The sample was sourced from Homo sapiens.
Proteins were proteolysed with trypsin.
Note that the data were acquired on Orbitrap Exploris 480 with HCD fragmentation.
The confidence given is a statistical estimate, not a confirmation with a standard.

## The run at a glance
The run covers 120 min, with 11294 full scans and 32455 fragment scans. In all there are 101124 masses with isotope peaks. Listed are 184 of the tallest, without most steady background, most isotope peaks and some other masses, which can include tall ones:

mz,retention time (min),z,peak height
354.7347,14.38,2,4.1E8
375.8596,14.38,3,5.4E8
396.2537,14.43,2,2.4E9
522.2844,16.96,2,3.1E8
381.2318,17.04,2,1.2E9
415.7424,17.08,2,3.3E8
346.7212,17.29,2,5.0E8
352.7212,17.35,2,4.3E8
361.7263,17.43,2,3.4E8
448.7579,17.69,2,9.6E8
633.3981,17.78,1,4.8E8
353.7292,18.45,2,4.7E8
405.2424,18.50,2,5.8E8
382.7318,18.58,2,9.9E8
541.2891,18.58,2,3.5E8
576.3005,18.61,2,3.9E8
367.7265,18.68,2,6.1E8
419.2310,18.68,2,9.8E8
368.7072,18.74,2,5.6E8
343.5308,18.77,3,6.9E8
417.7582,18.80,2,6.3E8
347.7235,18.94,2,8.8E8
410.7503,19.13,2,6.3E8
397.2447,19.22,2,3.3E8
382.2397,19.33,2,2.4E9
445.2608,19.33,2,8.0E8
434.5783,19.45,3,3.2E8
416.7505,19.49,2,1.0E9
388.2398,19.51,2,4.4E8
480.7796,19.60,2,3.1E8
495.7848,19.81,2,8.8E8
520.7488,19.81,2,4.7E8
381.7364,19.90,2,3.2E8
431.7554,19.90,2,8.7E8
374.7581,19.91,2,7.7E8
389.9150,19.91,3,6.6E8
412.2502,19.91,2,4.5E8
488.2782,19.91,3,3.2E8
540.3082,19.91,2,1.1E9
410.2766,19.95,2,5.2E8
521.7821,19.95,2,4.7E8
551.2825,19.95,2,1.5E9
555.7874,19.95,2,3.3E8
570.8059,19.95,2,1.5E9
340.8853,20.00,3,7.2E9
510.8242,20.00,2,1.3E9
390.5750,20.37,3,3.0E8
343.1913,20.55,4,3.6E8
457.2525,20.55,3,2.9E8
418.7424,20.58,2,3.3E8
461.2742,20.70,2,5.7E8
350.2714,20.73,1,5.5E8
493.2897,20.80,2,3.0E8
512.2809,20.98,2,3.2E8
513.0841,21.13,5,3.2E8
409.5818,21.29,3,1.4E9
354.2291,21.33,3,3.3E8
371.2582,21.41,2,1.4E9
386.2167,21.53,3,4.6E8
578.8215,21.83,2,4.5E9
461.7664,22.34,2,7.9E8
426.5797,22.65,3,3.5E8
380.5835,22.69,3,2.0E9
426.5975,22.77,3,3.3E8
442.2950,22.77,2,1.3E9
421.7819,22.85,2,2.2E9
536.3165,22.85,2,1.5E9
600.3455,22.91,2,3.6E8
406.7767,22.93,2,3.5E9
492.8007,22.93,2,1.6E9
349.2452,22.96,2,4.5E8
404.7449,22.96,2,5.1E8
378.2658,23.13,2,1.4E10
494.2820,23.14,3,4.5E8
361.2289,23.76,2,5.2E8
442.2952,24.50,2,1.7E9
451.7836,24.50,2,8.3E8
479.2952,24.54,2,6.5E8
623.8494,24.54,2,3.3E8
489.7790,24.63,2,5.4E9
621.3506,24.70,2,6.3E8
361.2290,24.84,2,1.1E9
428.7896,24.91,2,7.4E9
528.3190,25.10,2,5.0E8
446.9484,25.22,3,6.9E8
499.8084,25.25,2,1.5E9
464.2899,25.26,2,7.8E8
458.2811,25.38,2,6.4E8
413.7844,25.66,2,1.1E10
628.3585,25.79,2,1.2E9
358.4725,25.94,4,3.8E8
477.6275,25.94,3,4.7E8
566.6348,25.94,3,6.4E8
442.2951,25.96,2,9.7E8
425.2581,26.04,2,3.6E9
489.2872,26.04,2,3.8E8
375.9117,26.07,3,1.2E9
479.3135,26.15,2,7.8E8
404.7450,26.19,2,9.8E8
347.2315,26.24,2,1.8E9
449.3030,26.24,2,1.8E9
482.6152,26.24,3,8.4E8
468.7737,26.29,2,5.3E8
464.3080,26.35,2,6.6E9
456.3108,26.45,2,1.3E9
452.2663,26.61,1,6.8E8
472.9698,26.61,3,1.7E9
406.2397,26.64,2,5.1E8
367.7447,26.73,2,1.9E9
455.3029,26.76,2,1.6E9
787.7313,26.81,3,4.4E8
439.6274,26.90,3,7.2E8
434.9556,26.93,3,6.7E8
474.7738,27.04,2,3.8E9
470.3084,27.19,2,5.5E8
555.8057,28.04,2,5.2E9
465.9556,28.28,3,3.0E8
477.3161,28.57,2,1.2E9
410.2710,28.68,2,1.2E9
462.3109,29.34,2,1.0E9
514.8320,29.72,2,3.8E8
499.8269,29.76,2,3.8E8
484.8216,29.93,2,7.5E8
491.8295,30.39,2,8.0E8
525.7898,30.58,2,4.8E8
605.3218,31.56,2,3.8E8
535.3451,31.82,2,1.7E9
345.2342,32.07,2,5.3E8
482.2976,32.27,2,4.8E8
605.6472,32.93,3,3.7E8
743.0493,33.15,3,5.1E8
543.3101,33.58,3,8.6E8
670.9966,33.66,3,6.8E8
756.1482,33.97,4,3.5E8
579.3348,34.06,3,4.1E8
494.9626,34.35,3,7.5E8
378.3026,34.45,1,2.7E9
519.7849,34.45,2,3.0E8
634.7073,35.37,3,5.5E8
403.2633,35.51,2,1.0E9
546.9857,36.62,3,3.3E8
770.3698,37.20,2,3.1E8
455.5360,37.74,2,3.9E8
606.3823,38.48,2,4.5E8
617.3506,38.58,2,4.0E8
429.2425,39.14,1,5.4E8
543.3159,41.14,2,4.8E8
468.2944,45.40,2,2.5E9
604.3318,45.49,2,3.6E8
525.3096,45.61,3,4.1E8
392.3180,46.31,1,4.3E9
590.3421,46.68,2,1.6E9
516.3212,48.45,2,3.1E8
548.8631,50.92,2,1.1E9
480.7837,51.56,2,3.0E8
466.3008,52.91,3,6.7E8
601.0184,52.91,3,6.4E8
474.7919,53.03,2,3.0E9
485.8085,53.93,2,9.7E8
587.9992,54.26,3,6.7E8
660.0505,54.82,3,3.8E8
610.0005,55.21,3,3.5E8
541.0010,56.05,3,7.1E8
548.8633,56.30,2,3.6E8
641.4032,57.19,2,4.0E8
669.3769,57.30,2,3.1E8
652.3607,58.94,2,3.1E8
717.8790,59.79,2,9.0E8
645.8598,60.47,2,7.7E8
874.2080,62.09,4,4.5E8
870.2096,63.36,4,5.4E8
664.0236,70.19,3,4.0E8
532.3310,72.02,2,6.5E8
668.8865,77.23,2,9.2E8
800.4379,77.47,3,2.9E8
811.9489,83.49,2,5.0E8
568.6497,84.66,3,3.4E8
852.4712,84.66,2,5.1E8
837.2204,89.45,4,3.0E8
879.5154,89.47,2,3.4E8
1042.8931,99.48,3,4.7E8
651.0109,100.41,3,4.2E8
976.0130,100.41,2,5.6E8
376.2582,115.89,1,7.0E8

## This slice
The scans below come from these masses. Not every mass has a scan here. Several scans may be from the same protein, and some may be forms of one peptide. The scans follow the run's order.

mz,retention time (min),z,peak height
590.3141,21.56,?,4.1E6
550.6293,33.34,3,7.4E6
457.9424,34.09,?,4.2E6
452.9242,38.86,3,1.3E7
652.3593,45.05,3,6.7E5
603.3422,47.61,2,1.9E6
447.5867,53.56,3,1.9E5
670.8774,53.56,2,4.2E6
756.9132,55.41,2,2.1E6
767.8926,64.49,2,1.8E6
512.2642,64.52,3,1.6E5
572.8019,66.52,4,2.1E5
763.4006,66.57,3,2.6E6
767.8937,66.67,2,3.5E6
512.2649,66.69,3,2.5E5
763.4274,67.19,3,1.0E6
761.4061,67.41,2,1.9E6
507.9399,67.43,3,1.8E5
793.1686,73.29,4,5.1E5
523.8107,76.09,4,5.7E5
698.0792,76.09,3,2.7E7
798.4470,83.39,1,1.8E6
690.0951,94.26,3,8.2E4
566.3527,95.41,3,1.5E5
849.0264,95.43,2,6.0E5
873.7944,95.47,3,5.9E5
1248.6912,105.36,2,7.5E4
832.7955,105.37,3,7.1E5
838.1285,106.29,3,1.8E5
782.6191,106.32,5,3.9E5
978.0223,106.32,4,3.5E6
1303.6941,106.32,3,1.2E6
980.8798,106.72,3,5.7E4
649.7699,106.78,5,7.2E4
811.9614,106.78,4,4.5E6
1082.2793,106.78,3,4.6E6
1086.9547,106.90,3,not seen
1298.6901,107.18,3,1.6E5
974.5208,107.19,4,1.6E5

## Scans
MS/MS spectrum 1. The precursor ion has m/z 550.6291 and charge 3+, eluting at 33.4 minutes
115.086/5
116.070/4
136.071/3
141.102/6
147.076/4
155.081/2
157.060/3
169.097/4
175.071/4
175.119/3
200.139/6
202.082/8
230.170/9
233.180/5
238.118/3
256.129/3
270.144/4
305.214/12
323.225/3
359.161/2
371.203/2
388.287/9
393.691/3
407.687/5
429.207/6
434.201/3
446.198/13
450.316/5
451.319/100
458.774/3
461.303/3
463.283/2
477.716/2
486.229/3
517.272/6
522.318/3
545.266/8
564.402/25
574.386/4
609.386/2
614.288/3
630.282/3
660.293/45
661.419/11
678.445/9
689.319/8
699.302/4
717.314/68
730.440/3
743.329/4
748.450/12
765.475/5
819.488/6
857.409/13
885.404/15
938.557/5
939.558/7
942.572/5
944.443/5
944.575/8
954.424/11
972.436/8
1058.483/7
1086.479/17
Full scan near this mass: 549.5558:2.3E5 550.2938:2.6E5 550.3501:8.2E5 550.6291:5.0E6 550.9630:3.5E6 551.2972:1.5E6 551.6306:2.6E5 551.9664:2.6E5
Call: SSDRVDGPASNLK(+304.21) (0.99)
Source protein: Collagen alpha-3(VI) chain (COL6A3, P12111)
Explained peaks:
- 451.319: y1+
- 717.314: b7+
- 660.293: b6+
- 564.402: y2+
- 1086.479: b11+
- 885.404: b9+
- 857.409: a9+
- 446.198: b4+
- 305.214: cleaved tag
- 748.450: y4-NH3+
- 954.424: b10-H2O+
- 661.419: y3-NH3+
- 678.445: y3+
- 202.082: int(SN)
- 972.436: b10+
- 689.319: a7+
- 545.266: b5+
- 1058.483: a11+
- 517.272: a5+
- 819.488: y5-NH3+
- 141.102: int(PA-CO)
- 765.475: y4+
- 407.687: b8++
- 944.443: a10+
- 699.302: b7-H2O+
- 147.076: a2+
- 169.097: int(PA)
- 175.071: b2+
- 434.201: b9-H2O++
- 157.060: b2-H2O+
- 458.774: y6-NH3++
- 486.229: int(DRVD)
- 238.118: int(PAS-H2O)
- 256.129: int(PAS)
- 371.203: int(DRV)
- 155.081: int(GP)
- 477.716: b10-H2O++
- 359.161: b7++

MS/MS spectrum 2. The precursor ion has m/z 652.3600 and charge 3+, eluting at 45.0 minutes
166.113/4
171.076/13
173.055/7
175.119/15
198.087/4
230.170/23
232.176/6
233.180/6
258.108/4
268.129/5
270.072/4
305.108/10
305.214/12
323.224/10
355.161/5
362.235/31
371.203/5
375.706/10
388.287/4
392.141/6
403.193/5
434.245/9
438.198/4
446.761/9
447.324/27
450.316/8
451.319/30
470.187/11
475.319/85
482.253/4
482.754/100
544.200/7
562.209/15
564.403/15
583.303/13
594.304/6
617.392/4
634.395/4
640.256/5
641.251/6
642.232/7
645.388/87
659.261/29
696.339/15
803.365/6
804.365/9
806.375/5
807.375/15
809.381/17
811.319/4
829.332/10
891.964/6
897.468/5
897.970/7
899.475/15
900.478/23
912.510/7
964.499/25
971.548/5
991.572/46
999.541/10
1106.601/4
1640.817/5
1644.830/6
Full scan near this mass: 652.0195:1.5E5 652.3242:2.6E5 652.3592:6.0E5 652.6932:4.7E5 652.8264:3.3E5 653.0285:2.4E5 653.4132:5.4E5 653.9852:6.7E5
Call: (+304.21)-SSDRVDGPASN(+0.98)LK(+304.21) (0.95)
Source protein: Collagen alpha-3(VI) chain (COL6A3, P12111)
Explained peaks:
- 482.754: b6++
- 991.572: y7+
- 451.319: y1+
- 964.499: b6+
- 564.403: y2+
- 696.339: b11++
- 305.214: cleaved tag
- 375.706: b4++
- 594.304: b3+
- 371.203: int(DRV)
- 1106.601: y8+

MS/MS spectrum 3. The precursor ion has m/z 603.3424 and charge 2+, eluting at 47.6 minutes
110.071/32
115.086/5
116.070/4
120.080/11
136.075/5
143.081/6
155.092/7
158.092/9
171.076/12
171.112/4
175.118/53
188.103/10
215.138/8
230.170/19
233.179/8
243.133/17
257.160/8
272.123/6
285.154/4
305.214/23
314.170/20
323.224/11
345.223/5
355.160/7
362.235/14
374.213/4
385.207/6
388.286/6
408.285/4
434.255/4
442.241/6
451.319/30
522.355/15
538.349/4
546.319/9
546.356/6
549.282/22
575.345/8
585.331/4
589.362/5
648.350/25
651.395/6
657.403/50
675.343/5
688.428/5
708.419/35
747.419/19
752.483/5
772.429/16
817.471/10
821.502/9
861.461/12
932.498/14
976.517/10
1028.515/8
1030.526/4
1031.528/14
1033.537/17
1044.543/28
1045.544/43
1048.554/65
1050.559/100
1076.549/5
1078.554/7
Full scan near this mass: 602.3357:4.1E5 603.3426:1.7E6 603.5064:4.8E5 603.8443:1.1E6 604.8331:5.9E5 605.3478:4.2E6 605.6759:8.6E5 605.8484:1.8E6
Call: (+304.21)-Q(+0.98)DVVNAVR (0.99)
Source protein: Collagen alpha-3(VI) chain (COL6A3, P12111)
Explained peaks:
- 175.118: y1+
- 657.403: y6+
- 648.350: b3+
- 305.214: cleaved tag
- 549.282: b2+
- 314.170: int(DVV)
- 747.419: b4+
- 772.429: y7+
- 932.498: b6+
- 861.461: b5+
- 158.092: y1-NH3+
- 257.160: y2-NH3+
- 442.241: y4-NH3+
- 345.223: y3+
- 434.255: b1+
- 285.154: int(VNA)

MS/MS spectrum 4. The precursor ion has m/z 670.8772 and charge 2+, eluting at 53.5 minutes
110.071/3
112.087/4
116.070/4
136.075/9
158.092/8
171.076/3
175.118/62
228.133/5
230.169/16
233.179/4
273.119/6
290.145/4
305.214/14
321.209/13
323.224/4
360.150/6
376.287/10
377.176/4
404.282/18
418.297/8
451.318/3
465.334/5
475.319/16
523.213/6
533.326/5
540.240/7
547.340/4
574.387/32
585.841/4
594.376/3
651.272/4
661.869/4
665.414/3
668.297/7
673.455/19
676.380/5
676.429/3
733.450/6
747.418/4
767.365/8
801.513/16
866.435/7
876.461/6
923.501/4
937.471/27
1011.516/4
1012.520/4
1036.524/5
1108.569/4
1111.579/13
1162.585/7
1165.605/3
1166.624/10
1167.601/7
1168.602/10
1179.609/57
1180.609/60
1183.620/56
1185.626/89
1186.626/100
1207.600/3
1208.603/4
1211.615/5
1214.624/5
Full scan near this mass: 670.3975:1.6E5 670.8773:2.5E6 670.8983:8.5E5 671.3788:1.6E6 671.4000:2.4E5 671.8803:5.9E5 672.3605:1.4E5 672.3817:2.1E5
Call: (+304.21)-VAVVQYSDR (0.99)
Source protein: Collagen alpha-3(VI) chain (COL6A3, P12111)
Explained peaks:
- 175.118: y1+
- 574.387: b3+
- 937.471: y8+
- 673.455: b4+
- 404.282: b1+
- 801.513: b5+
- 475.319: b2+
- 305.214: cleaved tag
- 1166.624: b8+
- 376.287: a1+
- 136.075: imm(Y)
- 158.092: y1-NH3+
- 767.365: y6+
- 866.435: y7+
- 540.240: y4+
- 668.297: y5+
- 523.213: y4-NH3+
- 360.150: y3-NH3+
- 273.119: y2-NH3+
- 651.272: y5-NH3+
- 112.087: imm(R-NH3)
- 377.176: y3+
- 661.869: p-H2O++
- 290.145: y2+

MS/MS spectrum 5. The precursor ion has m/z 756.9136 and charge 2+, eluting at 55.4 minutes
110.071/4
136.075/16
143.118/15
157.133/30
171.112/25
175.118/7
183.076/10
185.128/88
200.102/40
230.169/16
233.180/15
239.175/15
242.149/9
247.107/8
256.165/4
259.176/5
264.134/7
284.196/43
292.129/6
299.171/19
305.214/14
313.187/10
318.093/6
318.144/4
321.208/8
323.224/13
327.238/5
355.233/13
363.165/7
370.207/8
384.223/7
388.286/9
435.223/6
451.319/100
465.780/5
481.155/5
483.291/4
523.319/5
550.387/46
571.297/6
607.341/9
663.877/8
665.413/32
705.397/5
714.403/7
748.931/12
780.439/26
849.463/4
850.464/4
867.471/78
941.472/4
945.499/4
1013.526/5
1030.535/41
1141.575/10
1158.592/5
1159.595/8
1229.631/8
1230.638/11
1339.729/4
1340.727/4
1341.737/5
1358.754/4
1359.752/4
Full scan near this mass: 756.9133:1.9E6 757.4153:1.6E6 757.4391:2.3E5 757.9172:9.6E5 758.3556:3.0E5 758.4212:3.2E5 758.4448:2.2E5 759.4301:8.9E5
Call: IAVAQYSDDVK(+304.21) (0.99)
Source protein: Collagen alpha-3(VI) chain (COL6A3, P12111)
Explained peaks:
- 451.319: y1+
- 185.128: b2+
- 867.471: y5+
- 550.387: y2+
- 284.196: b3+
- 1030.535: y6+
- 200.102: int(AQ)
- 665.413: y3+
- 157.133: a2+
- 780.439: y4+
- 171.112: int(AV)
- 299.171: int(VAQ)
- 136.075: imm(Y)
- 143.118: int(AV-CO)
- 305.214: cleaved tag
- 355.233: b4+
- 1230.638: y8+ 13C
- 1141.575: y7-NH3+
- 242.149: int(AVA)
- 1229.631: y8+
- 370.207: int(AVAQ)
- 264.134: int(QY-CO)
- 363.165: int(AQY)
- 292.129: int(QY)
- 318.093: int(SDD)
- 1158.592: y7+
- 481.155: int(YSDD)
- 327.238: a4+
- 483.291: b5+
- 850.464: y5-H2O+ 13C
- 849.463: y5-H2O+

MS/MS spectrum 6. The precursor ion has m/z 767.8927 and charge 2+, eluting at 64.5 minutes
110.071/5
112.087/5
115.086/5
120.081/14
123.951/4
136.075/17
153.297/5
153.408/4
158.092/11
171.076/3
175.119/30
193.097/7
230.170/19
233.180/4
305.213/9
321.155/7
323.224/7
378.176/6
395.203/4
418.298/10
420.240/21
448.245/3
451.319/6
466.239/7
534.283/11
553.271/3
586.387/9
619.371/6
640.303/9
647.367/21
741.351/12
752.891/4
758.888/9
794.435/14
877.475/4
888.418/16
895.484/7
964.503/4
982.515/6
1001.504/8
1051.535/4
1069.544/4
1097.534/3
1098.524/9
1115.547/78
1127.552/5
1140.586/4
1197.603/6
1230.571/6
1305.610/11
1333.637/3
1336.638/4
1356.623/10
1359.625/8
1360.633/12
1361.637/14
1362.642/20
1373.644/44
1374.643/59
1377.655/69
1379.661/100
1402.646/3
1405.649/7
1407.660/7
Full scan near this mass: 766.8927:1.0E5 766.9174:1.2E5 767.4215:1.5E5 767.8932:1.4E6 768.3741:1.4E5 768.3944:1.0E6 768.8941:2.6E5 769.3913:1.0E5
Call: (+304.21)-N(+0.98)NLFTSSAGYR (0.99)
Source protein: Collagen alpha-3(VI) chain (COL6A3, P12111)
Explained peaks:
- 1115.547: y10+
- 175.119: y1+
- 420.240: b1+
- 647.367: b3+
- 136.075: imm(Y)
- 888.418: y8+
- 794.435: b4+
- 120.081: imm(F)
- 741.351: y7+
- 534.283: b2+
- 158.092: y1-NH3+
- 1098.524: y10-NH3+
- 305.213: cleaved tag
- 758.888: p-H2O++
- 640.303: y6+
- 1001.504: y9+
- 321.155: y2-NH3+
- 895.484: b5+
- 466.239: y4+
- 378.176: y3-NH3+
- 619.371: a3+
- 1197.603: b9+
- 982.515: b6+
- 112.087: imm(R-NH3)
- 1069.544: b7+
- 1051.535: b7-H2O+
- 964.503: b6-H2O+
- 1140.586: b8+
- 395.203: y3+
- 877.475: b5-H2O+
- 553.271: y5+
- 1097.534: y10-H2O+

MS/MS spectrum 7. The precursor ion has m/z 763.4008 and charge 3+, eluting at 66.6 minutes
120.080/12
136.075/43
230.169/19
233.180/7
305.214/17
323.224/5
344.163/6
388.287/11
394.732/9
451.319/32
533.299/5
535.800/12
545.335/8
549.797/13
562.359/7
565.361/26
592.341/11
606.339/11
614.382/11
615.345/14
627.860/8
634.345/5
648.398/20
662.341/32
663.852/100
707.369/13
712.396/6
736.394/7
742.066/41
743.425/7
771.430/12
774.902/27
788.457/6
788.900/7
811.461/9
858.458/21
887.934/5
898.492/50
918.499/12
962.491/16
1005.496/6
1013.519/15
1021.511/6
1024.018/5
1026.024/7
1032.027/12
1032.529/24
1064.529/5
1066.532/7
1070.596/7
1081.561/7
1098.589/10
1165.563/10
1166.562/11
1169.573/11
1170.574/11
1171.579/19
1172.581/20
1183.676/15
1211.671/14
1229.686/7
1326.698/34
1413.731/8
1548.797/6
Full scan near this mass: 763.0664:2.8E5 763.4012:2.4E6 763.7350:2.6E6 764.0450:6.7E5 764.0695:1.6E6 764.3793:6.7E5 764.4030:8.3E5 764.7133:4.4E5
Call: (+304.21)-TRPEFYLN(+0.98)SYM(+15.99)NK(+304.21) (0.99)
Source protein: Collagen alpha-3(VI) chain (COL6A3, P12111)
Explained peaks:
- 663.852: b8++
- 898.492: y5-CH4SO+
- 136.075: imm(Y)
- 742.066: p-CH4SO+++
- 1326.698: b8+
- 451.319: y1+
- 565.361: y2+
- 1172.581: y7-H2O+
- 648.398: y3-CH4SO+
- 305.214: cleaved tag
- 962.491: y5+
- 1183.676: a7+
- 1013.519: y6-CH4SO+
- 1211.671: b7+
- 707.369: b9++
- 549.797: b6++
- 120.080: imm(F)
- 771.430: b4-NH3+
- 918.499: b5-NH3+
- 606.339: b7++
- 1098.589: b6+
- 394.732: b4++
- 811.461: y4-CH4SO+
- 545.335: b2-NH3+
- 1413.731: b9+
- 1070.596: a6+
- 1081.561: b6-NH3+
- 788.900: b10++
- 562.359: b2+
- 788.457: b4+
- 712.396: y3+

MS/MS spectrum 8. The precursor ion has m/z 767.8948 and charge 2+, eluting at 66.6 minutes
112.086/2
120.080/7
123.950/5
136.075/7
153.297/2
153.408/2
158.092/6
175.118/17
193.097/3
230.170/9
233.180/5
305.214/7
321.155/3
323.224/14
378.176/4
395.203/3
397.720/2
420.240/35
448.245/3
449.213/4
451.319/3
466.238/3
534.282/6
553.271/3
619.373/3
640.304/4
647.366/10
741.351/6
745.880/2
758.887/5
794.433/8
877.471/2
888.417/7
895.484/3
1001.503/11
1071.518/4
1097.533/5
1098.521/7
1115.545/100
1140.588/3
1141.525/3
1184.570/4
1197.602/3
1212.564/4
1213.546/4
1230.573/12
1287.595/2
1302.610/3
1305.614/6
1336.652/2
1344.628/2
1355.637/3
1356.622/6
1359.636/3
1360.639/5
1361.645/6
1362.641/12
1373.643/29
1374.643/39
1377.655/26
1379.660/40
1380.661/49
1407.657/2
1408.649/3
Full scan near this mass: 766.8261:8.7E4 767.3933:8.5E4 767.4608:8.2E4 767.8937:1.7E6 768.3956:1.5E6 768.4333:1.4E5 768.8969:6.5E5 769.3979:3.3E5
Same precursor as scan 6, but 2 min later. Recurring here: that scan's y3+, y4+, y5+, y6+, y7+, y8+, y9+ and y10+.
Call: (+304.21)-N(+0.98)NLFTSSAGYR (0.99)
Source protein: Collagen alpha-3(VI) chain (COL6A3, P12111)
Explained peaks:
- 1115.545: y10+
- 420.240: b1+
- 175.118: y1+
- 1001.503: y9+
- 647.366: b3+
- 794.433: b4+
- 305.214: cleaved tag
- 1098.521: y10-NH3+
- 120.080: imm(F)
- 136.075: imm(Y)
- 888.417: y8+
- 534.282: b2+
- 158.092: y1-NH3+
- 741.351: y7+
- 1097.533: y10-H2O+
- 758.887: p-H2O++
- 640.304: y6+
- 378.176: y3-NH3+
- 449.213: y4-NH3+
- 395.203: y3+
- 466.238: y4+
- 553.271: y5+
- 1197.602: b9+
- 619.373: a3+
- 321.155: y2-NH3+
- 895.484: b5+
- 1140.588: b8+
- 877.471: b5-H2O+
- 112.086: imm(R-NH3)

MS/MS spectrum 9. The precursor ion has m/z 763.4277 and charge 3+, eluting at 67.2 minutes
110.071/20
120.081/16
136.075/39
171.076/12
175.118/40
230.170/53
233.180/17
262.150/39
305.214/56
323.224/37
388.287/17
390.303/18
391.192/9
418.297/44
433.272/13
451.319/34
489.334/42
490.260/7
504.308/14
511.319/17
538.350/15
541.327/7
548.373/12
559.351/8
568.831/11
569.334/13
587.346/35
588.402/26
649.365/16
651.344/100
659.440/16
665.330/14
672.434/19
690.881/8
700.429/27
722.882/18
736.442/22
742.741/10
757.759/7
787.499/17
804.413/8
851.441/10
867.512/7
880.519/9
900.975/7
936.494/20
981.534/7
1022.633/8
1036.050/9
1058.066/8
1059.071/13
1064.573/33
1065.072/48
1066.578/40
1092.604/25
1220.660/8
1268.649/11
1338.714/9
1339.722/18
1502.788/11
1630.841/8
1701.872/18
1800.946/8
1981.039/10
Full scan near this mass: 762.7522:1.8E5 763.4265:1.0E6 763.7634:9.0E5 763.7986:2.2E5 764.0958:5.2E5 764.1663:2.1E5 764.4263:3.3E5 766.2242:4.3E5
Call: (+304.21)-IAVAQYSDDVK(+304.21)VESR (0.99)
Source protein: Collagen alpha-3(VI) chain (COL6A3, P12111)
Explained peaks:
- 305.214: cleaved tag
- 418.297: b1+
- 489.334: b2+
- 175.118: y1+
- 136.075: imm(Y)
- 262.150: y2+
- 588.402: b3+
- 390.303: a1+
- 787.499: b5+
- 511.319: y6++
- 659.440: b4+
- 569.334: y7++ 13C
- 568.831: y7++
- 1338.714: y9+
- 391.192: y3+
- 490.260: y4+
- 757.759: p-NH3+++

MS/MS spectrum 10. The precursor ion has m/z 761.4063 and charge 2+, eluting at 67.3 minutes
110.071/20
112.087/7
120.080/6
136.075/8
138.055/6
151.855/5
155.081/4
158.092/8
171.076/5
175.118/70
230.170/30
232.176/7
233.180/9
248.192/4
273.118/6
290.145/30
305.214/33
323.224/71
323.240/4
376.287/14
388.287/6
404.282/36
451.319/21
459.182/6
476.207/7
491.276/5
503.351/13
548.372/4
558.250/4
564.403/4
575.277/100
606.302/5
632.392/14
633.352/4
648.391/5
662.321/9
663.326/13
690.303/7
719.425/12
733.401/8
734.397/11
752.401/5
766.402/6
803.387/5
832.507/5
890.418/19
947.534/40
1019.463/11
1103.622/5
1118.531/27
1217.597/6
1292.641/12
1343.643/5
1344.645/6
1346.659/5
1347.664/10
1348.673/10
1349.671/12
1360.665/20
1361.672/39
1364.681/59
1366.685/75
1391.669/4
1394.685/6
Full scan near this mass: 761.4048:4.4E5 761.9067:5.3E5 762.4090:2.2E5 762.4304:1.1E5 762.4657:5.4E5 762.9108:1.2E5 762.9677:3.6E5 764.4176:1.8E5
Call: (+304.21)-VVESLDVGQ(+0.98)DR (0.99)
Source protein: Collagen alpha-3(VI) chain (COL6A3, P12111)
Explained peaks:
- 575.277: y5+
- 175.118: y1+
- 947.534: b6+
- 404.282: b1+
- 305.214: cleaved tag
- 290.145: y2+
- 1118.531: y10+
- 890.418: y8+
- 376.287: a1+
- 632.392: b3+
- 503.351: b2+
- 719.425: b4+
- 1019.463: y9+
- 158.092: y1-NH3+
- 690.303: y6+
- 476.207: y4+
- 112.087: imm(R-NH3)
- 273.118: y2-NH3+
- 459.182: y4-NH3+
- 752.401: p-H2O++
- 803.387: y7+
- 832.507: b5+
- 1103.622: b8+
- 558.250: y5-NH3+

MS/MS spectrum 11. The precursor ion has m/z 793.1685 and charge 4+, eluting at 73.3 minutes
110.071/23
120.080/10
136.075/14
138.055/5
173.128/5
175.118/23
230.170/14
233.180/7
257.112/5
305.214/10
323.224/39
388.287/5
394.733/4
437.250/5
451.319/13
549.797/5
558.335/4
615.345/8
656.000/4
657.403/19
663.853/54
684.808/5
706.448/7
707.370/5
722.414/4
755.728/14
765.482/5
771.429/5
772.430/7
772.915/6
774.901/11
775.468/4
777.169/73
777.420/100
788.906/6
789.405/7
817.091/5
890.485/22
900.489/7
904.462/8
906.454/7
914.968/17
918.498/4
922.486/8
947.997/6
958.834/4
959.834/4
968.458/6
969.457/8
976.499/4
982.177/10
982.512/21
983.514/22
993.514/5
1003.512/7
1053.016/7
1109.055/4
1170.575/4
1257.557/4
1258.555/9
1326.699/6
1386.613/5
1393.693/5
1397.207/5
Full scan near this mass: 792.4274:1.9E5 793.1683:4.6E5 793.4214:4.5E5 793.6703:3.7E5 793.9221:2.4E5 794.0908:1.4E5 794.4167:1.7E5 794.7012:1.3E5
Relative to scan 7, this peptide measures about 881.46 Da heavier. Shared peaks include scan 7's b4++, b6++, b8+, b8++, b9++ and b10++.
Call: (+304.21)-TRPEFYLN(+0.98)SYM(+15.99)NK(+304.21)QDVVNAVR (0.98)
Source protein: Collagen alpha-3(VI) chain (COL6A3, P12111)
Explained peaks:
- 777.420: p-CH4SO++++ 13C
- 777.169: p-CH4SO++++
- 663.853: b8++
- 175.118: y1+
- 890.485: y13-CH4SO++
- 657.403: y6+
- 136.075: imm(Y)
- 305.214: cleaved tag
- 120.080: imm(F)
- 904.462: b17+++
- 922.486: y13++
- 772.430: y7+
- 789.405: b10++ 13C
- 900.489: y8+
- 788.906: b10++
- 1326.699: b8+
- 549.797: b6++
- 707.370: b9++
- 771.429: b4-NH3+
- 394.733: b4++
- 918.498: b5-NH3+
- 558.335: y5+

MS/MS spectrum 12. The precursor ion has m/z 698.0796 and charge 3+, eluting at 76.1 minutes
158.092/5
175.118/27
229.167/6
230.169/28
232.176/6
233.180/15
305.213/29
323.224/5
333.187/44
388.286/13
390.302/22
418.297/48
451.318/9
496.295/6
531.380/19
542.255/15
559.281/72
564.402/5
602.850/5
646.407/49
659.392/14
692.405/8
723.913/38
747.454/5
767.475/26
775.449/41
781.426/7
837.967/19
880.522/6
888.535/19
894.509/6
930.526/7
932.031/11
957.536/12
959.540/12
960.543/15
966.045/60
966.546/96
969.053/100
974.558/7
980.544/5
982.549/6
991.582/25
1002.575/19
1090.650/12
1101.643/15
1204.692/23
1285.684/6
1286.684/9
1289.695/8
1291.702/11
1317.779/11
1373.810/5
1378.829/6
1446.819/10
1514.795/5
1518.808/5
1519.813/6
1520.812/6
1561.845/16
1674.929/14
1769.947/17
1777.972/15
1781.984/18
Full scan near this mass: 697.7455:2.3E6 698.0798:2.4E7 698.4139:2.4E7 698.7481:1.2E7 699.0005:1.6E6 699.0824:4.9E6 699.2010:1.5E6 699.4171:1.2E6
Call: (+304.21)-IIDELNVK(+304.21)PEGTR (0.99)
Source protein: Collagen alpha-3(VI) chain (COL6A3, P12111)
Explained peaks:
- 559.281: y5+
- 646.407: b3+
- 418.297: b1+
- 333.187: y3+
- 775.449: b4+
- 723.913: y10++
- 305.213: cleaved tag
- 175.118: y1+
- 767.475: b8++
- 991.582: y6+
- 1204.692: y8+
- 390.302: a1+
- 837.967: y12++
- 1002.575: b6+
- 888.535: b5+
- 531.380: b2+
- 1561.845: y11+
- 542.255: y5-NH3+
- 1101.643: b7+
- 659.392: y9++
- 1674.929: y12+
- 1090.650: y7+
- 1317.779: y9+
- 1446.819: y10+
- 692.405: p-NH3+++
- 974.558: y6-NH3+
- 781.426: y11++
- 496.295: y6++
- 880.522: b10++
- 602.850: y8++
- 747.454: a4+
- 158.092: y1-NH3+

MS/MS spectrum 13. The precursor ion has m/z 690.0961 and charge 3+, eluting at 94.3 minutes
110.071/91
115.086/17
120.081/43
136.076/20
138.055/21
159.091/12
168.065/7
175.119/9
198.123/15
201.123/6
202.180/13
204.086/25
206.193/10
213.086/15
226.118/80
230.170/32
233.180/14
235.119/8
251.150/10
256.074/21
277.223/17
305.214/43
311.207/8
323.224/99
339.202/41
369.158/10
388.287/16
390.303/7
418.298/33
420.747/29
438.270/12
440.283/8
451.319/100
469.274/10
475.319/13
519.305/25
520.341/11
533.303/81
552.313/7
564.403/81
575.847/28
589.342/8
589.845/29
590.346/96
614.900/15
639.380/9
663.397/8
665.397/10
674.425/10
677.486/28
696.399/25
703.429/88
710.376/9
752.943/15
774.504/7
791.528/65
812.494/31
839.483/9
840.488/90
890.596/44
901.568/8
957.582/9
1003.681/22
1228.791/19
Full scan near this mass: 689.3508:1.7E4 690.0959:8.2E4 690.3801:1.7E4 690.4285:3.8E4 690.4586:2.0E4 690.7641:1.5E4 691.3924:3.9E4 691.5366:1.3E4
Call: (+304.21)-IGDLHPQIVNLLK(+304.21) (0.99)
Source protein: Collagen alpha-3(VI) chain (COL6A3, P12111)
Explained peaks:
- 451.319: y1+
- 590.346: b3+
- 110.071: imm(H)
- 840.488: b5+
- 703.429: b4+
- 533.303: b7++
- 564.403: y2+
- 226.118: int(PQ)
- 791.528: y4+
- 890.596: y5+
- 305.214: cleaved tag
- 339.202: int(PQI)
- 418.298: b1+
- 812.494: a5+
- 420.747: b5++
- 589.845: b8++
- 677.486: y3+
- 696.399: b10++
- 1003.681: y6+
- 1228.791: y8+
- 198.123: int(PQ-CO)
- 752.943: b11++
- 614.900: y8++
- 475.319: b2+
- 438.270: int(PQIV)
- 665.397: int(PQIVNL)
- 251.150: int(LH)
- 469.274: b6++
- 639.380: b9++
- 440.283: int(IVNL)
- 235.119: int(HP)
- 552.313: int(PQIVN)
- 390.303: a1+
- 774.504: y4-NH3+

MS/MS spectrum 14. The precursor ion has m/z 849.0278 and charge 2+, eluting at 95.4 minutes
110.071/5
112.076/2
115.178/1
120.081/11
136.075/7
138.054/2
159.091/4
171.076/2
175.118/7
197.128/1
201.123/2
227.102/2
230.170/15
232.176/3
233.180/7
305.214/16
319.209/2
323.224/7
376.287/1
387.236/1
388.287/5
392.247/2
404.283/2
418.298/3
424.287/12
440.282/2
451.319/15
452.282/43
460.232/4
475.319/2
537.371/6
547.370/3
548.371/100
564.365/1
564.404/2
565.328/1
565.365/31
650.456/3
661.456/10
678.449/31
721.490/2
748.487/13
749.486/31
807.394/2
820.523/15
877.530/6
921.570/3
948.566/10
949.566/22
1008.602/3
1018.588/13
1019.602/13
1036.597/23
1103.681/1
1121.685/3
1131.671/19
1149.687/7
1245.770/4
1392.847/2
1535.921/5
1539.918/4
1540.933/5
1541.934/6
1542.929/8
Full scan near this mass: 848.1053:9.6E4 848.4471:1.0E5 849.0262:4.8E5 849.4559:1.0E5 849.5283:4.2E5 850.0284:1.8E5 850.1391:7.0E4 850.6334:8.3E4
Call: (+304.21)-FILAAESLPK(+304.21) (0.99)
Source protein: Collagen alpha-3(VI) chain (COL6A3, P12111)
Explained peaks:
- 548.371: y2+
- 452.282: b1+
- 678.449: b3+
- 749.486: b4+
- 565.365: b2+
- 1036.597: b7+
- 949.566: b6+
- 1131.671: b8-H2O+
- 305.214: cleaved tag
- 820.523: b5+
- 451.319: y1+
- 1019.602: y7+
- 1018.588: b7-H2O+
- 748.487: y4+
- 424.287: a1+
- 120.081: imm(F)
- 661.456: y3+
- 948.566: y6+
- 1149.687: b8+
- 877.530: y5+
- 537.371: a2+
- 1245.770: y9+
- 1121.685: a8+
- 1008.602: a7+
- 650.456: a3+
- 921.570: a6+
- 721.490: a4+
- 201.123: int(SL)

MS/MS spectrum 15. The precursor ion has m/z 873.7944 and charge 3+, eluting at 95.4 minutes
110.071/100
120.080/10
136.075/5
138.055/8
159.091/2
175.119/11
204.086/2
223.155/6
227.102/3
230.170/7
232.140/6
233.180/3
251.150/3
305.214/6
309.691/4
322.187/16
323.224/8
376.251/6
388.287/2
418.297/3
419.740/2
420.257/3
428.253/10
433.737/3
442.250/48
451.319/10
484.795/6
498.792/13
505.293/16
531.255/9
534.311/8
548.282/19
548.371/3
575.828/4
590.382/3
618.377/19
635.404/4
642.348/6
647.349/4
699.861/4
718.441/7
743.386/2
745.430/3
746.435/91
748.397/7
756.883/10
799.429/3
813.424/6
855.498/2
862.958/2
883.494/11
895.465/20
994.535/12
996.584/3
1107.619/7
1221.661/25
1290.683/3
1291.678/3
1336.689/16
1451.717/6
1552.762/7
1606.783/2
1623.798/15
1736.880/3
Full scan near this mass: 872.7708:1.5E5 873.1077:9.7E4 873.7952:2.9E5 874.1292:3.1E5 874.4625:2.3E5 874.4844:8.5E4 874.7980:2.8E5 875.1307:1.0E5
Call: (+304.21)-AELQHIATDDNLVFTVPEFR (0.99)
Source protein: Collagen alpha-3(VI) chain (COL6A3, P12111)
Explained peaks:
- 110.071: imm(H)
- 746.435: b4+
- 442.250: b5++
- 1221.661: y10+
- 895.465: y7+
- 618.377: b3+
- 548.282: y4+
- 1336.689: y11+
- 505.293: b2+
- 322.187: y2+
- 1623.798: y14+
- 498.792: b6++
- 994.535: y8+
- 175.119: y1+
- 883.494: b5+
- 120.080: imm(F)
- 756.883: b11++
- 531.255: y4-NH3+
- 534.311: b7++
- 748.397: y6+
- 1552.762: y13+
- 1107.619: y9+
- 718.441: a4+
- 813.424: b12++
- 1451.717: y12+
- 642.348: b9++
- 305.214: cleaved tag
- 223.155: int(HI-CO)
- 376.251: b1+
- 575.828: b8-H2O++
- 699.861: b10++
- 647.349: y5+
- 251.150: int(HI)
- 996.584: b6+
- 433.737: b5-NH3++
- 590.382: a3+
- 1736.880: y15+
- 227.102: int(PE)
- 862.958: b13++
- 1606.783: y14-NH3+
- 855.498: a5+

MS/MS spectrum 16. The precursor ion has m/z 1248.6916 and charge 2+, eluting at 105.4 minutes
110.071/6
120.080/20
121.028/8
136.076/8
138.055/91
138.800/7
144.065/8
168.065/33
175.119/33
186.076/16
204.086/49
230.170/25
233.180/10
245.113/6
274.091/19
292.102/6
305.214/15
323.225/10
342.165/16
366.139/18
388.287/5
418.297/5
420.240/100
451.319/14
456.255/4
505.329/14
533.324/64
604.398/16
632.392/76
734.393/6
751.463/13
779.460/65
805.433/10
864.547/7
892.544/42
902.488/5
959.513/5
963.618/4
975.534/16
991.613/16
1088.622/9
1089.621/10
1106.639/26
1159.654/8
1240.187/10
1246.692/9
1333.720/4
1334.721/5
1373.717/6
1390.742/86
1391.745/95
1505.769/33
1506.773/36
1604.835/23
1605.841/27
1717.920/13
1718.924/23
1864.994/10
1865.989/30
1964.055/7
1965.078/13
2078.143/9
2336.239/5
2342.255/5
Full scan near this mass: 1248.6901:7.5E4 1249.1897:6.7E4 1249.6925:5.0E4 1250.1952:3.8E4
Call: (+304.21)-DIVFLVDGSSALGLANFNAIR (0.99)
Source protein: Collagen alpha-3(VI) chain (COL6A3, P12111)
Explained peaks:
- 420.240: b1+
- 1391.745: y14+ 13C
- 1390.742: y14+
- 632.392: b3+
- 779.460: b4+
- 533.324: b2+
- 892.544: b5+
- 1506.773: y15+ 13C
- 1505.769: y15+
- 175.119: y1+
- 1605.841: y16+ 13C
- 1106.639: b7+
- 1718.924: y17+ 13C
- 1604.835: y16+
- 120.080: imm(F)
- 975.534: y9+
- 991.613: b6+
- 604.398: a3+
- 305.214: cleaved tag
- 505.329: a2+
- 1717.920: y17+
- 751.463: a4+
- 805.433: y7+
- 1864.994: y18+
- 1240.187: p-NH3++
- 1089.621: y10+ 13C
- 1088.622: y10+
- 1246.692: y12+
- 1159.654: y11+
- 1964.055: y19+
- 864.547: a5+
- 734.393: y6+
- 1373.717: y14-NH3+
- 1334.721: y13+ 13C
- 963.618: a6+
- 456.255: y4-NH3+
- 1333.720: y13+

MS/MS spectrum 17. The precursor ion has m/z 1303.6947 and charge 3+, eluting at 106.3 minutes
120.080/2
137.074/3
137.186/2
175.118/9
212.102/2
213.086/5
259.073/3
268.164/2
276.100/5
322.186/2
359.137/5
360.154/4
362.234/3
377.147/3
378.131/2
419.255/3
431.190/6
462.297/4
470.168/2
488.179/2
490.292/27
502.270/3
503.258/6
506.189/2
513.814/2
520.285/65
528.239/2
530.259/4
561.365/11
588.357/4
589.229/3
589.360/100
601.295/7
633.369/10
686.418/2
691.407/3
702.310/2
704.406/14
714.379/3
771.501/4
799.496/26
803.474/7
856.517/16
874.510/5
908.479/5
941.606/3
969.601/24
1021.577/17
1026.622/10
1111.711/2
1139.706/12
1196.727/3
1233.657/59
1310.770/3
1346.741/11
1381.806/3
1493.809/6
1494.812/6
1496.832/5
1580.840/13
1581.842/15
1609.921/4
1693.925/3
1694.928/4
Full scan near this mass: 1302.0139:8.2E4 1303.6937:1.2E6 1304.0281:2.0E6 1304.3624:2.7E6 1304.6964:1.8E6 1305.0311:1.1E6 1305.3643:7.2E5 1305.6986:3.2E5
Call: (+304.21)-GGAVPIGIGIGNADITEM(+15.99)QTISFIPDFAVAIPTFR (0.99)
Source protein: Collagen alpha-3(VI) chain (COL6A3, P12111)
Explained peaks:
- 589.360: b4+
- 520.285: y4+
- 1233.657: y11+
- 490.292: b3+
- 799.496: b6+
- 969.601: b8+
- 1021.577: y9+
- 856.517: b7+
- 1581.842: y14+ 13C
- 704.406: y6+
- 1580.840: y14+
- 1139.706: b10+
- 1346.741: y12+
- 561.365: a4+
- 633.369: y5+
- 1026.622: b9+
- 175.118: y1+
- 601.295: int(PDFAVA)
- 803.474: y7+
- 503.258: y4-NH3+
- 1494.812: y13+ 13C
- 1493.809: y13+
- 431.190: int(PDFA)
- 874.510: y8+
- 359.137: int(M(+15.99)QT-H2O)
- 1496.832: b14+
- 276.100: int(M(+15.99)Q)
- 213.086: int(PD)
- 360.154: int(PDF)
- 530.259: int(PDFAV)
- 462.297: a3+
- 1609.921: b15+
- 1694.928: y15+ 13C
- 771.501: a6+
- 1310.770: b12+
- 941.606: a8+
- 1381.806: b13+
- 362.234: b1+
- 1693.925: y15+
- 419.255: b2+
- 377.147: int(M(+15.99)QT)
- 1196.727: b11+
- 502.270: y4-H2O+
- 506.189: int(TEM(+15.99)Q)
- 686.418: b5+
- 322.186: y2+
- 268.164: int(AVP)
- 120.080: imm(F)
- 378.131: int(TEM(+15.99))
- 1111.711: a10+

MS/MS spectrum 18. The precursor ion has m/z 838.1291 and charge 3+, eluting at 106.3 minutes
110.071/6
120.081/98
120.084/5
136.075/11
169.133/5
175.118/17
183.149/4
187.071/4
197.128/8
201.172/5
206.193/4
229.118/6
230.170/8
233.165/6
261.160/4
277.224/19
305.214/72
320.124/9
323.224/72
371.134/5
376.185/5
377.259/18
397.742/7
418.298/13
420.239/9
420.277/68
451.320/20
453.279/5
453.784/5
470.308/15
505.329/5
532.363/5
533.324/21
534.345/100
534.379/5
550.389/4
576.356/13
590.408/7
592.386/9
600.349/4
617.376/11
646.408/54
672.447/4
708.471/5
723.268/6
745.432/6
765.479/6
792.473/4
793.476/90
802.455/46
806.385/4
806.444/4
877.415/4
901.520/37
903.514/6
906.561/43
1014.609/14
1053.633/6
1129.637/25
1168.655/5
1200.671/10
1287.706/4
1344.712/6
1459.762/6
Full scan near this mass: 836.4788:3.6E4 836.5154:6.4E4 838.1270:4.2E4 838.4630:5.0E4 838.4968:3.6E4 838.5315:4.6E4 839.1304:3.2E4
Call: (+304.21)-DILFLFDGSAN(+0.98)LVGQFPVVR (0.99)
Source protein: Collagen alpha-3(VI) chain (COL6A3, P12111)
Explained peaks:
- 120.081: imm(F)
- 793.476: b4+
- 305.214: cleaved tag
- 646.408: b3+
- 802.455: y7+
- 906.561: b5+
- 901.520: y8+
- 1129.637: y10+
- 533.324: b2+
- 175.118: y1+
- 470.308: y4+
- 1014.609: y9+
- 617.376: y5+
- 1200.671: y11+
- 320.124: int(FDG)
- 420.239: b1+
- 197.128: int(PV)
- 1459.762: y14+
- 745.432: y6+
- 233.165: int(LF-CO)
- 229.118: int(N(+0.98)L)
- 765.479: a4+
- 1344.712: y13+
- 1053.633: b6+
- 505.329: a2+
- 1168.655: b7+
- 453.279: y4-NH3+
- 169.133: int(PV-CO)
- 376.185: int(LFD)
- 600.349: y5-NH3+
- 1287.706: y12+
- 187.071: int(AN(+0.98))
- 261.160: int(LF)

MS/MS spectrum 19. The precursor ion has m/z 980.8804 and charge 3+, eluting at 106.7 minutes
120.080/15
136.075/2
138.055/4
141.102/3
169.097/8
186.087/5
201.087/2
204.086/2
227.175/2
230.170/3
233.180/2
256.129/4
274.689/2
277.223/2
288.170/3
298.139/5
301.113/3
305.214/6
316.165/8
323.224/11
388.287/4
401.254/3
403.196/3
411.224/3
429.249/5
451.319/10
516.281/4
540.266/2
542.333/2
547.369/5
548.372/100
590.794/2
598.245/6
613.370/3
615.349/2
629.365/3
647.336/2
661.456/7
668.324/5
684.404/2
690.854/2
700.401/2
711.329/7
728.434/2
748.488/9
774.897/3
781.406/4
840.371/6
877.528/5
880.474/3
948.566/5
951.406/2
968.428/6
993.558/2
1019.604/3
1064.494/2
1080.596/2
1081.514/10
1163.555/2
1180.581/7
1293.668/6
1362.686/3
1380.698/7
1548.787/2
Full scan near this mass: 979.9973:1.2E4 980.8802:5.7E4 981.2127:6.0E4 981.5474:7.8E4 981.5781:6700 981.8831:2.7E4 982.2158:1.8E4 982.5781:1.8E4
Relative to scan 14, the neutral mass is about 1243.58 Da heavier. The peaks in common include that scan's y1+, y2+, y3+, y4+, y5+, y6+ and y7+.
Call: NADPAELEQIVLSPAFILAAESLPK(+304.21) (0.99)
Source protein: Collagen alpha-3(VI) chain (COL6A3, P12111)
Explained peaks:
- 548.372: y2+
- 120.080: imm(F)
- 451.319: y1+
- 1081.514: b10+
- 748.488: y4+
- 169.097: int(PA)
- 316.165: int(PAF)
- 1180.581: b11+
- 661.456: y3+
- 711.329: b7+
- 1380.698: b13+
- 1293.668: b12+
- 305.214: cleaved tag
- 840.371: b8+
- 968.428: b9+
- 598.245: b6+
- 186.087: b2+
- 429.249: int(PAFI)
- 298.139: int(PAE)
- 877.528: y5+
- 668.324: int(PAELEQ)
- 948.566: y6+
- 256.129: int(SPA)
- 1019.604: y7+
- 141.102: int(PA-CO)
- 411.224: int(PAEL)
- 1362.686: b13-H2O+
- 403.196: int(SPAF)
- 613.370: int(PAFILA)
- 301.113: b3+
- 540.266: int(PAELE)
- 1163.555: b11-NH3+
- 542.333: int(PAFIL)
- 1064.494: b10-NH3+
- 1548.787: b15+
- 201.087: int(AE)
- 951.406: b9-NH3+
- 274.689: y2++
- 227.175: int(IL)

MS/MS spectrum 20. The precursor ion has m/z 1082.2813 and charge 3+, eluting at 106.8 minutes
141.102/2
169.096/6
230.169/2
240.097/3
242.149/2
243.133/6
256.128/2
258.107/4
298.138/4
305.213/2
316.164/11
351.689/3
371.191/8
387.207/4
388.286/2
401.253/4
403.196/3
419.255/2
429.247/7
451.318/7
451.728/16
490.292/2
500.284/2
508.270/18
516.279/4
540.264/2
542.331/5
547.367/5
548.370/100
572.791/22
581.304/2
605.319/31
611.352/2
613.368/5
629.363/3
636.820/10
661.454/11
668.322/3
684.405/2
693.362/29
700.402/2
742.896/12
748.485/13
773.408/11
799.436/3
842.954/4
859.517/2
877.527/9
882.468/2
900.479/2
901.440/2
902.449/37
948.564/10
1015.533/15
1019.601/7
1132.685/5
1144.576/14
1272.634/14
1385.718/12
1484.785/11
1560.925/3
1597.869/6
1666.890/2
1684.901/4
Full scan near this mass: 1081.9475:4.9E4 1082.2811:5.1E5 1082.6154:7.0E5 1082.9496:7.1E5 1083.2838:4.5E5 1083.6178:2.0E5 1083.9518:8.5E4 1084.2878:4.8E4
Relative to scan 19, this peptide measures about 304.20 Da heavier. Shared peaks include scan 19's y1+, y2+, y3+, y4+, y5+, y6+ and y7+. Shifted by that mass: scan 19's b2+ to 490.292, b3+ to 605.319, b6+ to 902.449, b7+ to 1015.533, b8+ to 1144.576.
Call: (+304.21)-NADPAELEQIVLSPAFILAAESLPK(+304.21) (0.99)
Source protein: Collagen alpha-3(VI) chain (COL6A3, P12111)
Explained peaks:
- 548.370: y2+
- 902.449: b6+
- 605.319: b3+
- 1015.533: b7+
- 1272.634: b9+
- 1144.576: b8+
- 748.485: y4+
- 1385.718: b10+
- 773.408: b5+
- 1484.785: b11+
- 661.454: y3+
- 316.164: int(PAF)
- 948.564: y6+
- 877.527: y5+
- 371.191: int(LEQ)
- 451.318: y1+
- 429.247: int(PAFI)
- 1019.601: y7+
- 1597.869: b12+
- 243.133: int(EL)
- 169.096: int(PA)
- 542.331: int(PAFIL)
- 1132.685: y8+
- 613.368: int(PAFILA)
- 258.107: int(EQ)
- 298.138: int(PAE)
- 1684.901: b13+
- 240.097: int(EQ-H2O)
- 403.196: int(SPAF)
- 668.322: int(PAELEQ)
- 1560.925: y12+
- 256.128: int(SPA)
- 305.213: cleaved tag
- 490.292: b2+
- 1666.890: b13-H2O+
- 141.102: int(PA-CO)
- 242.149: int(QI)
- 540.264: int(PAELE)
- 859.517: y5-H2O+
- 419.255: b1+

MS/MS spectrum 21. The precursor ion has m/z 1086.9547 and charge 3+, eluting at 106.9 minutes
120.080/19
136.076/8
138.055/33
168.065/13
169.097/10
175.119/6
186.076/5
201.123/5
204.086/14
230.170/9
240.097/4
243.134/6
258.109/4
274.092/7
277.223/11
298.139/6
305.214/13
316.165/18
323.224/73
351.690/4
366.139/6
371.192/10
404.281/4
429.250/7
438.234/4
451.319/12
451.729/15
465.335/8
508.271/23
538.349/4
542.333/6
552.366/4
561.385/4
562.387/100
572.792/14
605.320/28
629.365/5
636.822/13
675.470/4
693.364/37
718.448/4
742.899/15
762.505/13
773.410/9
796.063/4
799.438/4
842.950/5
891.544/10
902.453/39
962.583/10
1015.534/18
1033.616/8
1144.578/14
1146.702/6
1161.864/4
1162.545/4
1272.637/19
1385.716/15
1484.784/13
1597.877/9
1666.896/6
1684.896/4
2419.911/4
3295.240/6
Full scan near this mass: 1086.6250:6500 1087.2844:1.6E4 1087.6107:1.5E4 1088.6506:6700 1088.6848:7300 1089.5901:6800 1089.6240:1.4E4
Call: no confident match

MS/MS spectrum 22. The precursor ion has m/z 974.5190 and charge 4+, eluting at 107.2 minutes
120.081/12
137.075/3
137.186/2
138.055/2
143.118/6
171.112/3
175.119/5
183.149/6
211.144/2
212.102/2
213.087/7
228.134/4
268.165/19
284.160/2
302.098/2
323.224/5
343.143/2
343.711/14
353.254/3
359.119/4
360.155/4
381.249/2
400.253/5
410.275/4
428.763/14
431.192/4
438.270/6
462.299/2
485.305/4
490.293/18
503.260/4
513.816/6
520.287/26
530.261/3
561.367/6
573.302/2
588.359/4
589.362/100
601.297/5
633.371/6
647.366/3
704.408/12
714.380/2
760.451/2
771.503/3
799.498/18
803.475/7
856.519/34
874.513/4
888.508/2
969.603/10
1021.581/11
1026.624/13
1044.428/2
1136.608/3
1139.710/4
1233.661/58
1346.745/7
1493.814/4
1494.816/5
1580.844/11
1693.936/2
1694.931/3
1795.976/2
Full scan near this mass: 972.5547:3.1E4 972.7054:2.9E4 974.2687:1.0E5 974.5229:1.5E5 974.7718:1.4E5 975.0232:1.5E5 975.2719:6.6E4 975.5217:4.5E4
Call: (+304.21)-GGAVPIGIGIGN(+0.98)ADITEMQTISFIPDFAVAIPTFR via the M+1 peak (0.70); alternatively (+304.21)-GGAVPIGIGIGNADITEMQ(+0.98)TISFIPDFAVAIPTFR via the M+1 peak (0.15)
Source protein: Collagen alpha-3(VI) chain (COL6A3, P12111)
Explained peaks (best match):
- 589.362: b4+
- 1233.661: y11+
- 856.519: b7+
- 520.287: y4+
- 268.165: int(AVP)
- 490.293: b3+
- 799.498: b6+
- 1026.624: b9+
- 120.081: imm(F)
- 704.408: y6+
- 1021.581: y9+
- 1580.844: y14+
- 969.603: b8+
- 1346.745: y12+
- 803.475: y7+
- 213.087: int(PD)
- 183.149: int(PI-CO)
- 143.118: int(AV-CO)
- 561.367: a4+
- 633.371: y5+
- 438.270: int(PIGIG)
- 601.297: int(PDFAVA)
- 1494.816: y13+ 13C
- 175.119: y1+
- 228.134: int(GAV)
- 431.192: int(PDFA)
- 1139.710: b10+
- 874.513: y8+
- 1493.814: y13+
- 359.119: int(GN(+0.98)AD)
- 360.155: int(PDF)
- 503.260: y4-NH3+
- 171.112: int(AV)
- 530.261: int(PDFAV)
- 1136.608: y10+
- 771.503: a6+
- 1694.931: b16-NH3+
- 211.144: int(PI)
- 302.098: int(N(+0.98)AD)
- 381.249: int(AVPI)
- 1693.936: y15+
- 462.299: a3+

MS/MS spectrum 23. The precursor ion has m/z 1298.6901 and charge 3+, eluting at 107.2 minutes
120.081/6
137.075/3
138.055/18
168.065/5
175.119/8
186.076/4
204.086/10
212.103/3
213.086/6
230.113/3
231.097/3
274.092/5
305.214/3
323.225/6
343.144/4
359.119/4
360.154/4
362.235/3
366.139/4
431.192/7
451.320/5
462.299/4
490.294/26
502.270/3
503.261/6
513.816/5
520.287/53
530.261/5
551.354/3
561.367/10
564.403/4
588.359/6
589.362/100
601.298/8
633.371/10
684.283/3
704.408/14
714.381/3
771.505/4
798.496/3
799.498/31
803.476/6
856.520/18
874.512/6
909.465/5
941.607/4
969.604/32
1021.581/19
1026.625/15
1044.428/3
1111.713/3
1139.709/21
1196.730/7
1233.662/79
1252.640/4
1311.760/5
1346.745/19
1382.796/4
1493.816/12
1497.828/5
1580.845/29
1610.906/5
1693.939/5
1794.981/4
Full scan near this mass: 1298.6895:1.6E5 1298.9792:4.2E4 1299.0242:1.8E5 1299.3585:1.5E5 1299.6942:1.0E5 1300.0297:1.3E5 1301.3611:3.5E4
Compared with scan 17, this peptide measures about 15.01 Da lighter. Shared peaks include scan 17's y7+, y8+, y9+, y11+, y12+, y13+, y14+ and y15+.
Call: (+304.21)-GGAVPIGIGIGN(+0.98)ADITEMQTISFIPDFAVAIPTFR (0.99)
Source protein: Collagen alpha-3(VI) chain (COL6A3, P12111)
Explained peaks:
- 589.362: b4+
- 1233.662: y11+
- 520.287: y4+
- 969.604: b8+
- 799.498: b6+
- 1580.845: y14+
- 490.294: b3+
- 1139.709: b10+
- 1346.745: y12+
- 1021.581: y9+
- 856.520: b7+
- 1026.625: b9+
- 704.408: y6+
- 1493.816: y13+
- 633.371: y5+
- 561.367: a4+
- 175.119: y1+
- 601.298: int(PDFAVA)
- 1196.730: b11+
- 431.192: int(PDFA)
- 503.261: y4-NH3+
- 120.081: imm(F)
- 803.476: y7+
- 874.512: y8+
- 213.086: int(PD)
- 1693.939: y15+
- 1497.828: b14+
- 1311.760: b12+
- 1610.906: b15+
- 530.261: int(PDFAV)
- 359.119: int(GN(+0.98)AD)
- 360.154: int(PDF)
- 1794.981: y16+
- 1382.796: b13+
- 771.505: a6+
- 941.607: a8+
- 462.299: a3+
- 212.103: int(QT-H2O)
- 305.214: cleaved tag
- 362.235: b1+
- 230.113: int(QT)
- 231.097: int(TE)
- 551.354: int(PIGIGI)
- 1111.713: a10+

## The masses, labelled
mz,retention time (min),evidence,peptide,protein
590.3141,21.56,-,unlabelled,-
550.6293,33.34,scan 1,SSDRVDGPASNLK(+304.21),COL6A3
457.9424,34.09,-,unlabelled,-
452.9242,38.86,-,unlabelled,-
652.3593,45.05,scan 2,(+304.21)-SSDRVDGPASN(+0.98)LK(+304.21),COL6A3
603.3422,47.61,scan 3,(+304.21)-Q(+0.98)DVVNAVR,COL6A3
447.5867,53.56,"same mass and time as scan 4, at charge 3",(+304.21)-VAVVQYSDR,COL6A3
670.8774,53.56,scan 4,(+304.21)-VAVVQYSDR,COL6A3
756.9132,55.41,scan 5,IAVAQYSDDVK(+304.21),COL6A3
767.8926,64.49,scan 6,(+304.21)-N(+0.98)NLFTSSAGYR,COL6A3
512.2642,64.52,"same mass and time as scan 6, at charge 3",(+304.21)-N(+0.98)NLFTSSAGYR,COL6A3
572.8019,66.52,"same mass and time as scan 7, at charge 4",(+304.21)-TRPEFYLN(+0.98)SYM(+15.99)NK(+304.21),COL6A3
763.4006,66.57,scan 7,(+304.21)-TRPEFYLN(+0.98)SYM(+15.99)NK(+304.21),COL6A3
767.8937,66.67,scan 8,(+304.21)-N(+0.98)NLFTSSAGYR,COL6A3
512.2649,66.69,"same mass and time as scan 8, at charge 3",(+304.21)-N(+0.98)NLFTSSAGYR,COL6A3
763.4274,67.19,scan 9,(+304.21)-IAVAQYSDDVK(+304.21)VESR,COL6A3
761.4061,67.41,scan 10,(+304.21)-VVESLDVGQ(+0.98)DR,COL6A3
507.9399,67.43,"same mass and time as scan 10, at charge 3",(+304.21)-VVESLDVGQ(+0.98)DR,COL6A3
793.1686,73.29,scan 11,(+304.21)-TRPEFYLN(+0.98)SYM(+15.99)NK(+304.21)QDVVNAVR,COL6A3
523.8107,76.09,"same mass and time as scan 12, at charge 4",(+304.21)-IIDELNVK(+304.21)PEGTR,COL6A3
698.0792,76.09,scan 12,(+304.21)-IIDELNVK(+304.21)PEGTR,COL6A3
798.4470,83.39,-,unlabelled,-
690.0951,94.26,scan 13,(+304.21)-IGDLHPQIVNLLK(+304.21),COL6A3
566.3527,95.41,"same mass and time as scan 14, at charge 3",(+304.21)-FILAAESLPK(+304.21),COL6A3
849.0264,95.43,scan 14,(+304.21)-FILAAESLPK(+304.21),COL6A3
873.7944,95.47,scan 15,(+304.21)-AELQHIATDDNLVFTVPEFR,COL6A3
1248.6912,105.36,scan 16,(+304.21)-DIVFLVDGSSALGLANFNAIR,COL6A3
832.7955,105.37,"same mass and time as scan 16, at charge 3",(+304.21)-DIVFLVDGSSALGLANFNAIR,COL6A3
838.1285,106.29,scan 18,(+304.21)-DILFLFDGSAN(+0.98)LVGQFPVVR,COL6A3
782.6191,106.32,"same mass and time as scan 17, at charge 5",(+304.21)-GGAVPIGIGIGNADITEM(+15.99)QTISFIPDFAVAIPTFR,COL6A3
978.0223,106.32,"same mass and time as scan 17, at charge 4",(+304.21)-GGAVPIGIGIGNADITEM(+15.99)QTISFIPDFAVAIPTFR,COL6A3
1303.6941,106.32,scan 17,(+304.21)-GGAVPIGIGIGNADITEM(+15.99)QTISFIPDFAVAIPTFR,COL6A3
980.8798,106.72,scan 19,NADPAELEQIVLSPAFILAAESLPK(+304.21),COL6A3
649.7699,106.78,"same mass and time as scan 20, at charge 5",(+304.21)-NADPAELEQIVLSPAFILAAESLPK(+304.21),COL6A3
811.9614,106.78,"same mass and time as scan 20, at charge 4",(+304.21)-NADPAELEQIVLSPAFILAAESLPK(+304.21),COL6A3
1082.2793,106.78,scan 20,(+304.21)-NADPAELEQIVLSPAFILAAESLPK(+304.21),COL6A3
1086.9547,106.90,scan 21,unlabelled,-
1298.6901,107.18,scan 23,(+304.21)-GGAVPIGIGIGN(+0.98)ADITEMQTISFIPDFAVAIPTFR,COL6A3
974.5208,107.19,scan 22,(+304.21)-GGAVPIGIGIGN(+0.98)ADITEMQTISFIPDFAVAIPTFR via the M+1 peak (uncertain),COL6A3

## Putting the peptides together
- Scans 1, 2, 3, 4, 5, 6, 7, 8, 9, 10, 11, 12, 13, 14, 15, 16, 17, 18, 19, 20, 22 and 23: 17 peptides of Collagen alpha-3(VI) chain (COL6A3, P12111). These scans cover residues 387-406, 445-465, 534-544, 837-856, 862-889, 952-964, 977-1014, 1054-1064, 1067-1096 and 1158-1192 of its 3177 residues.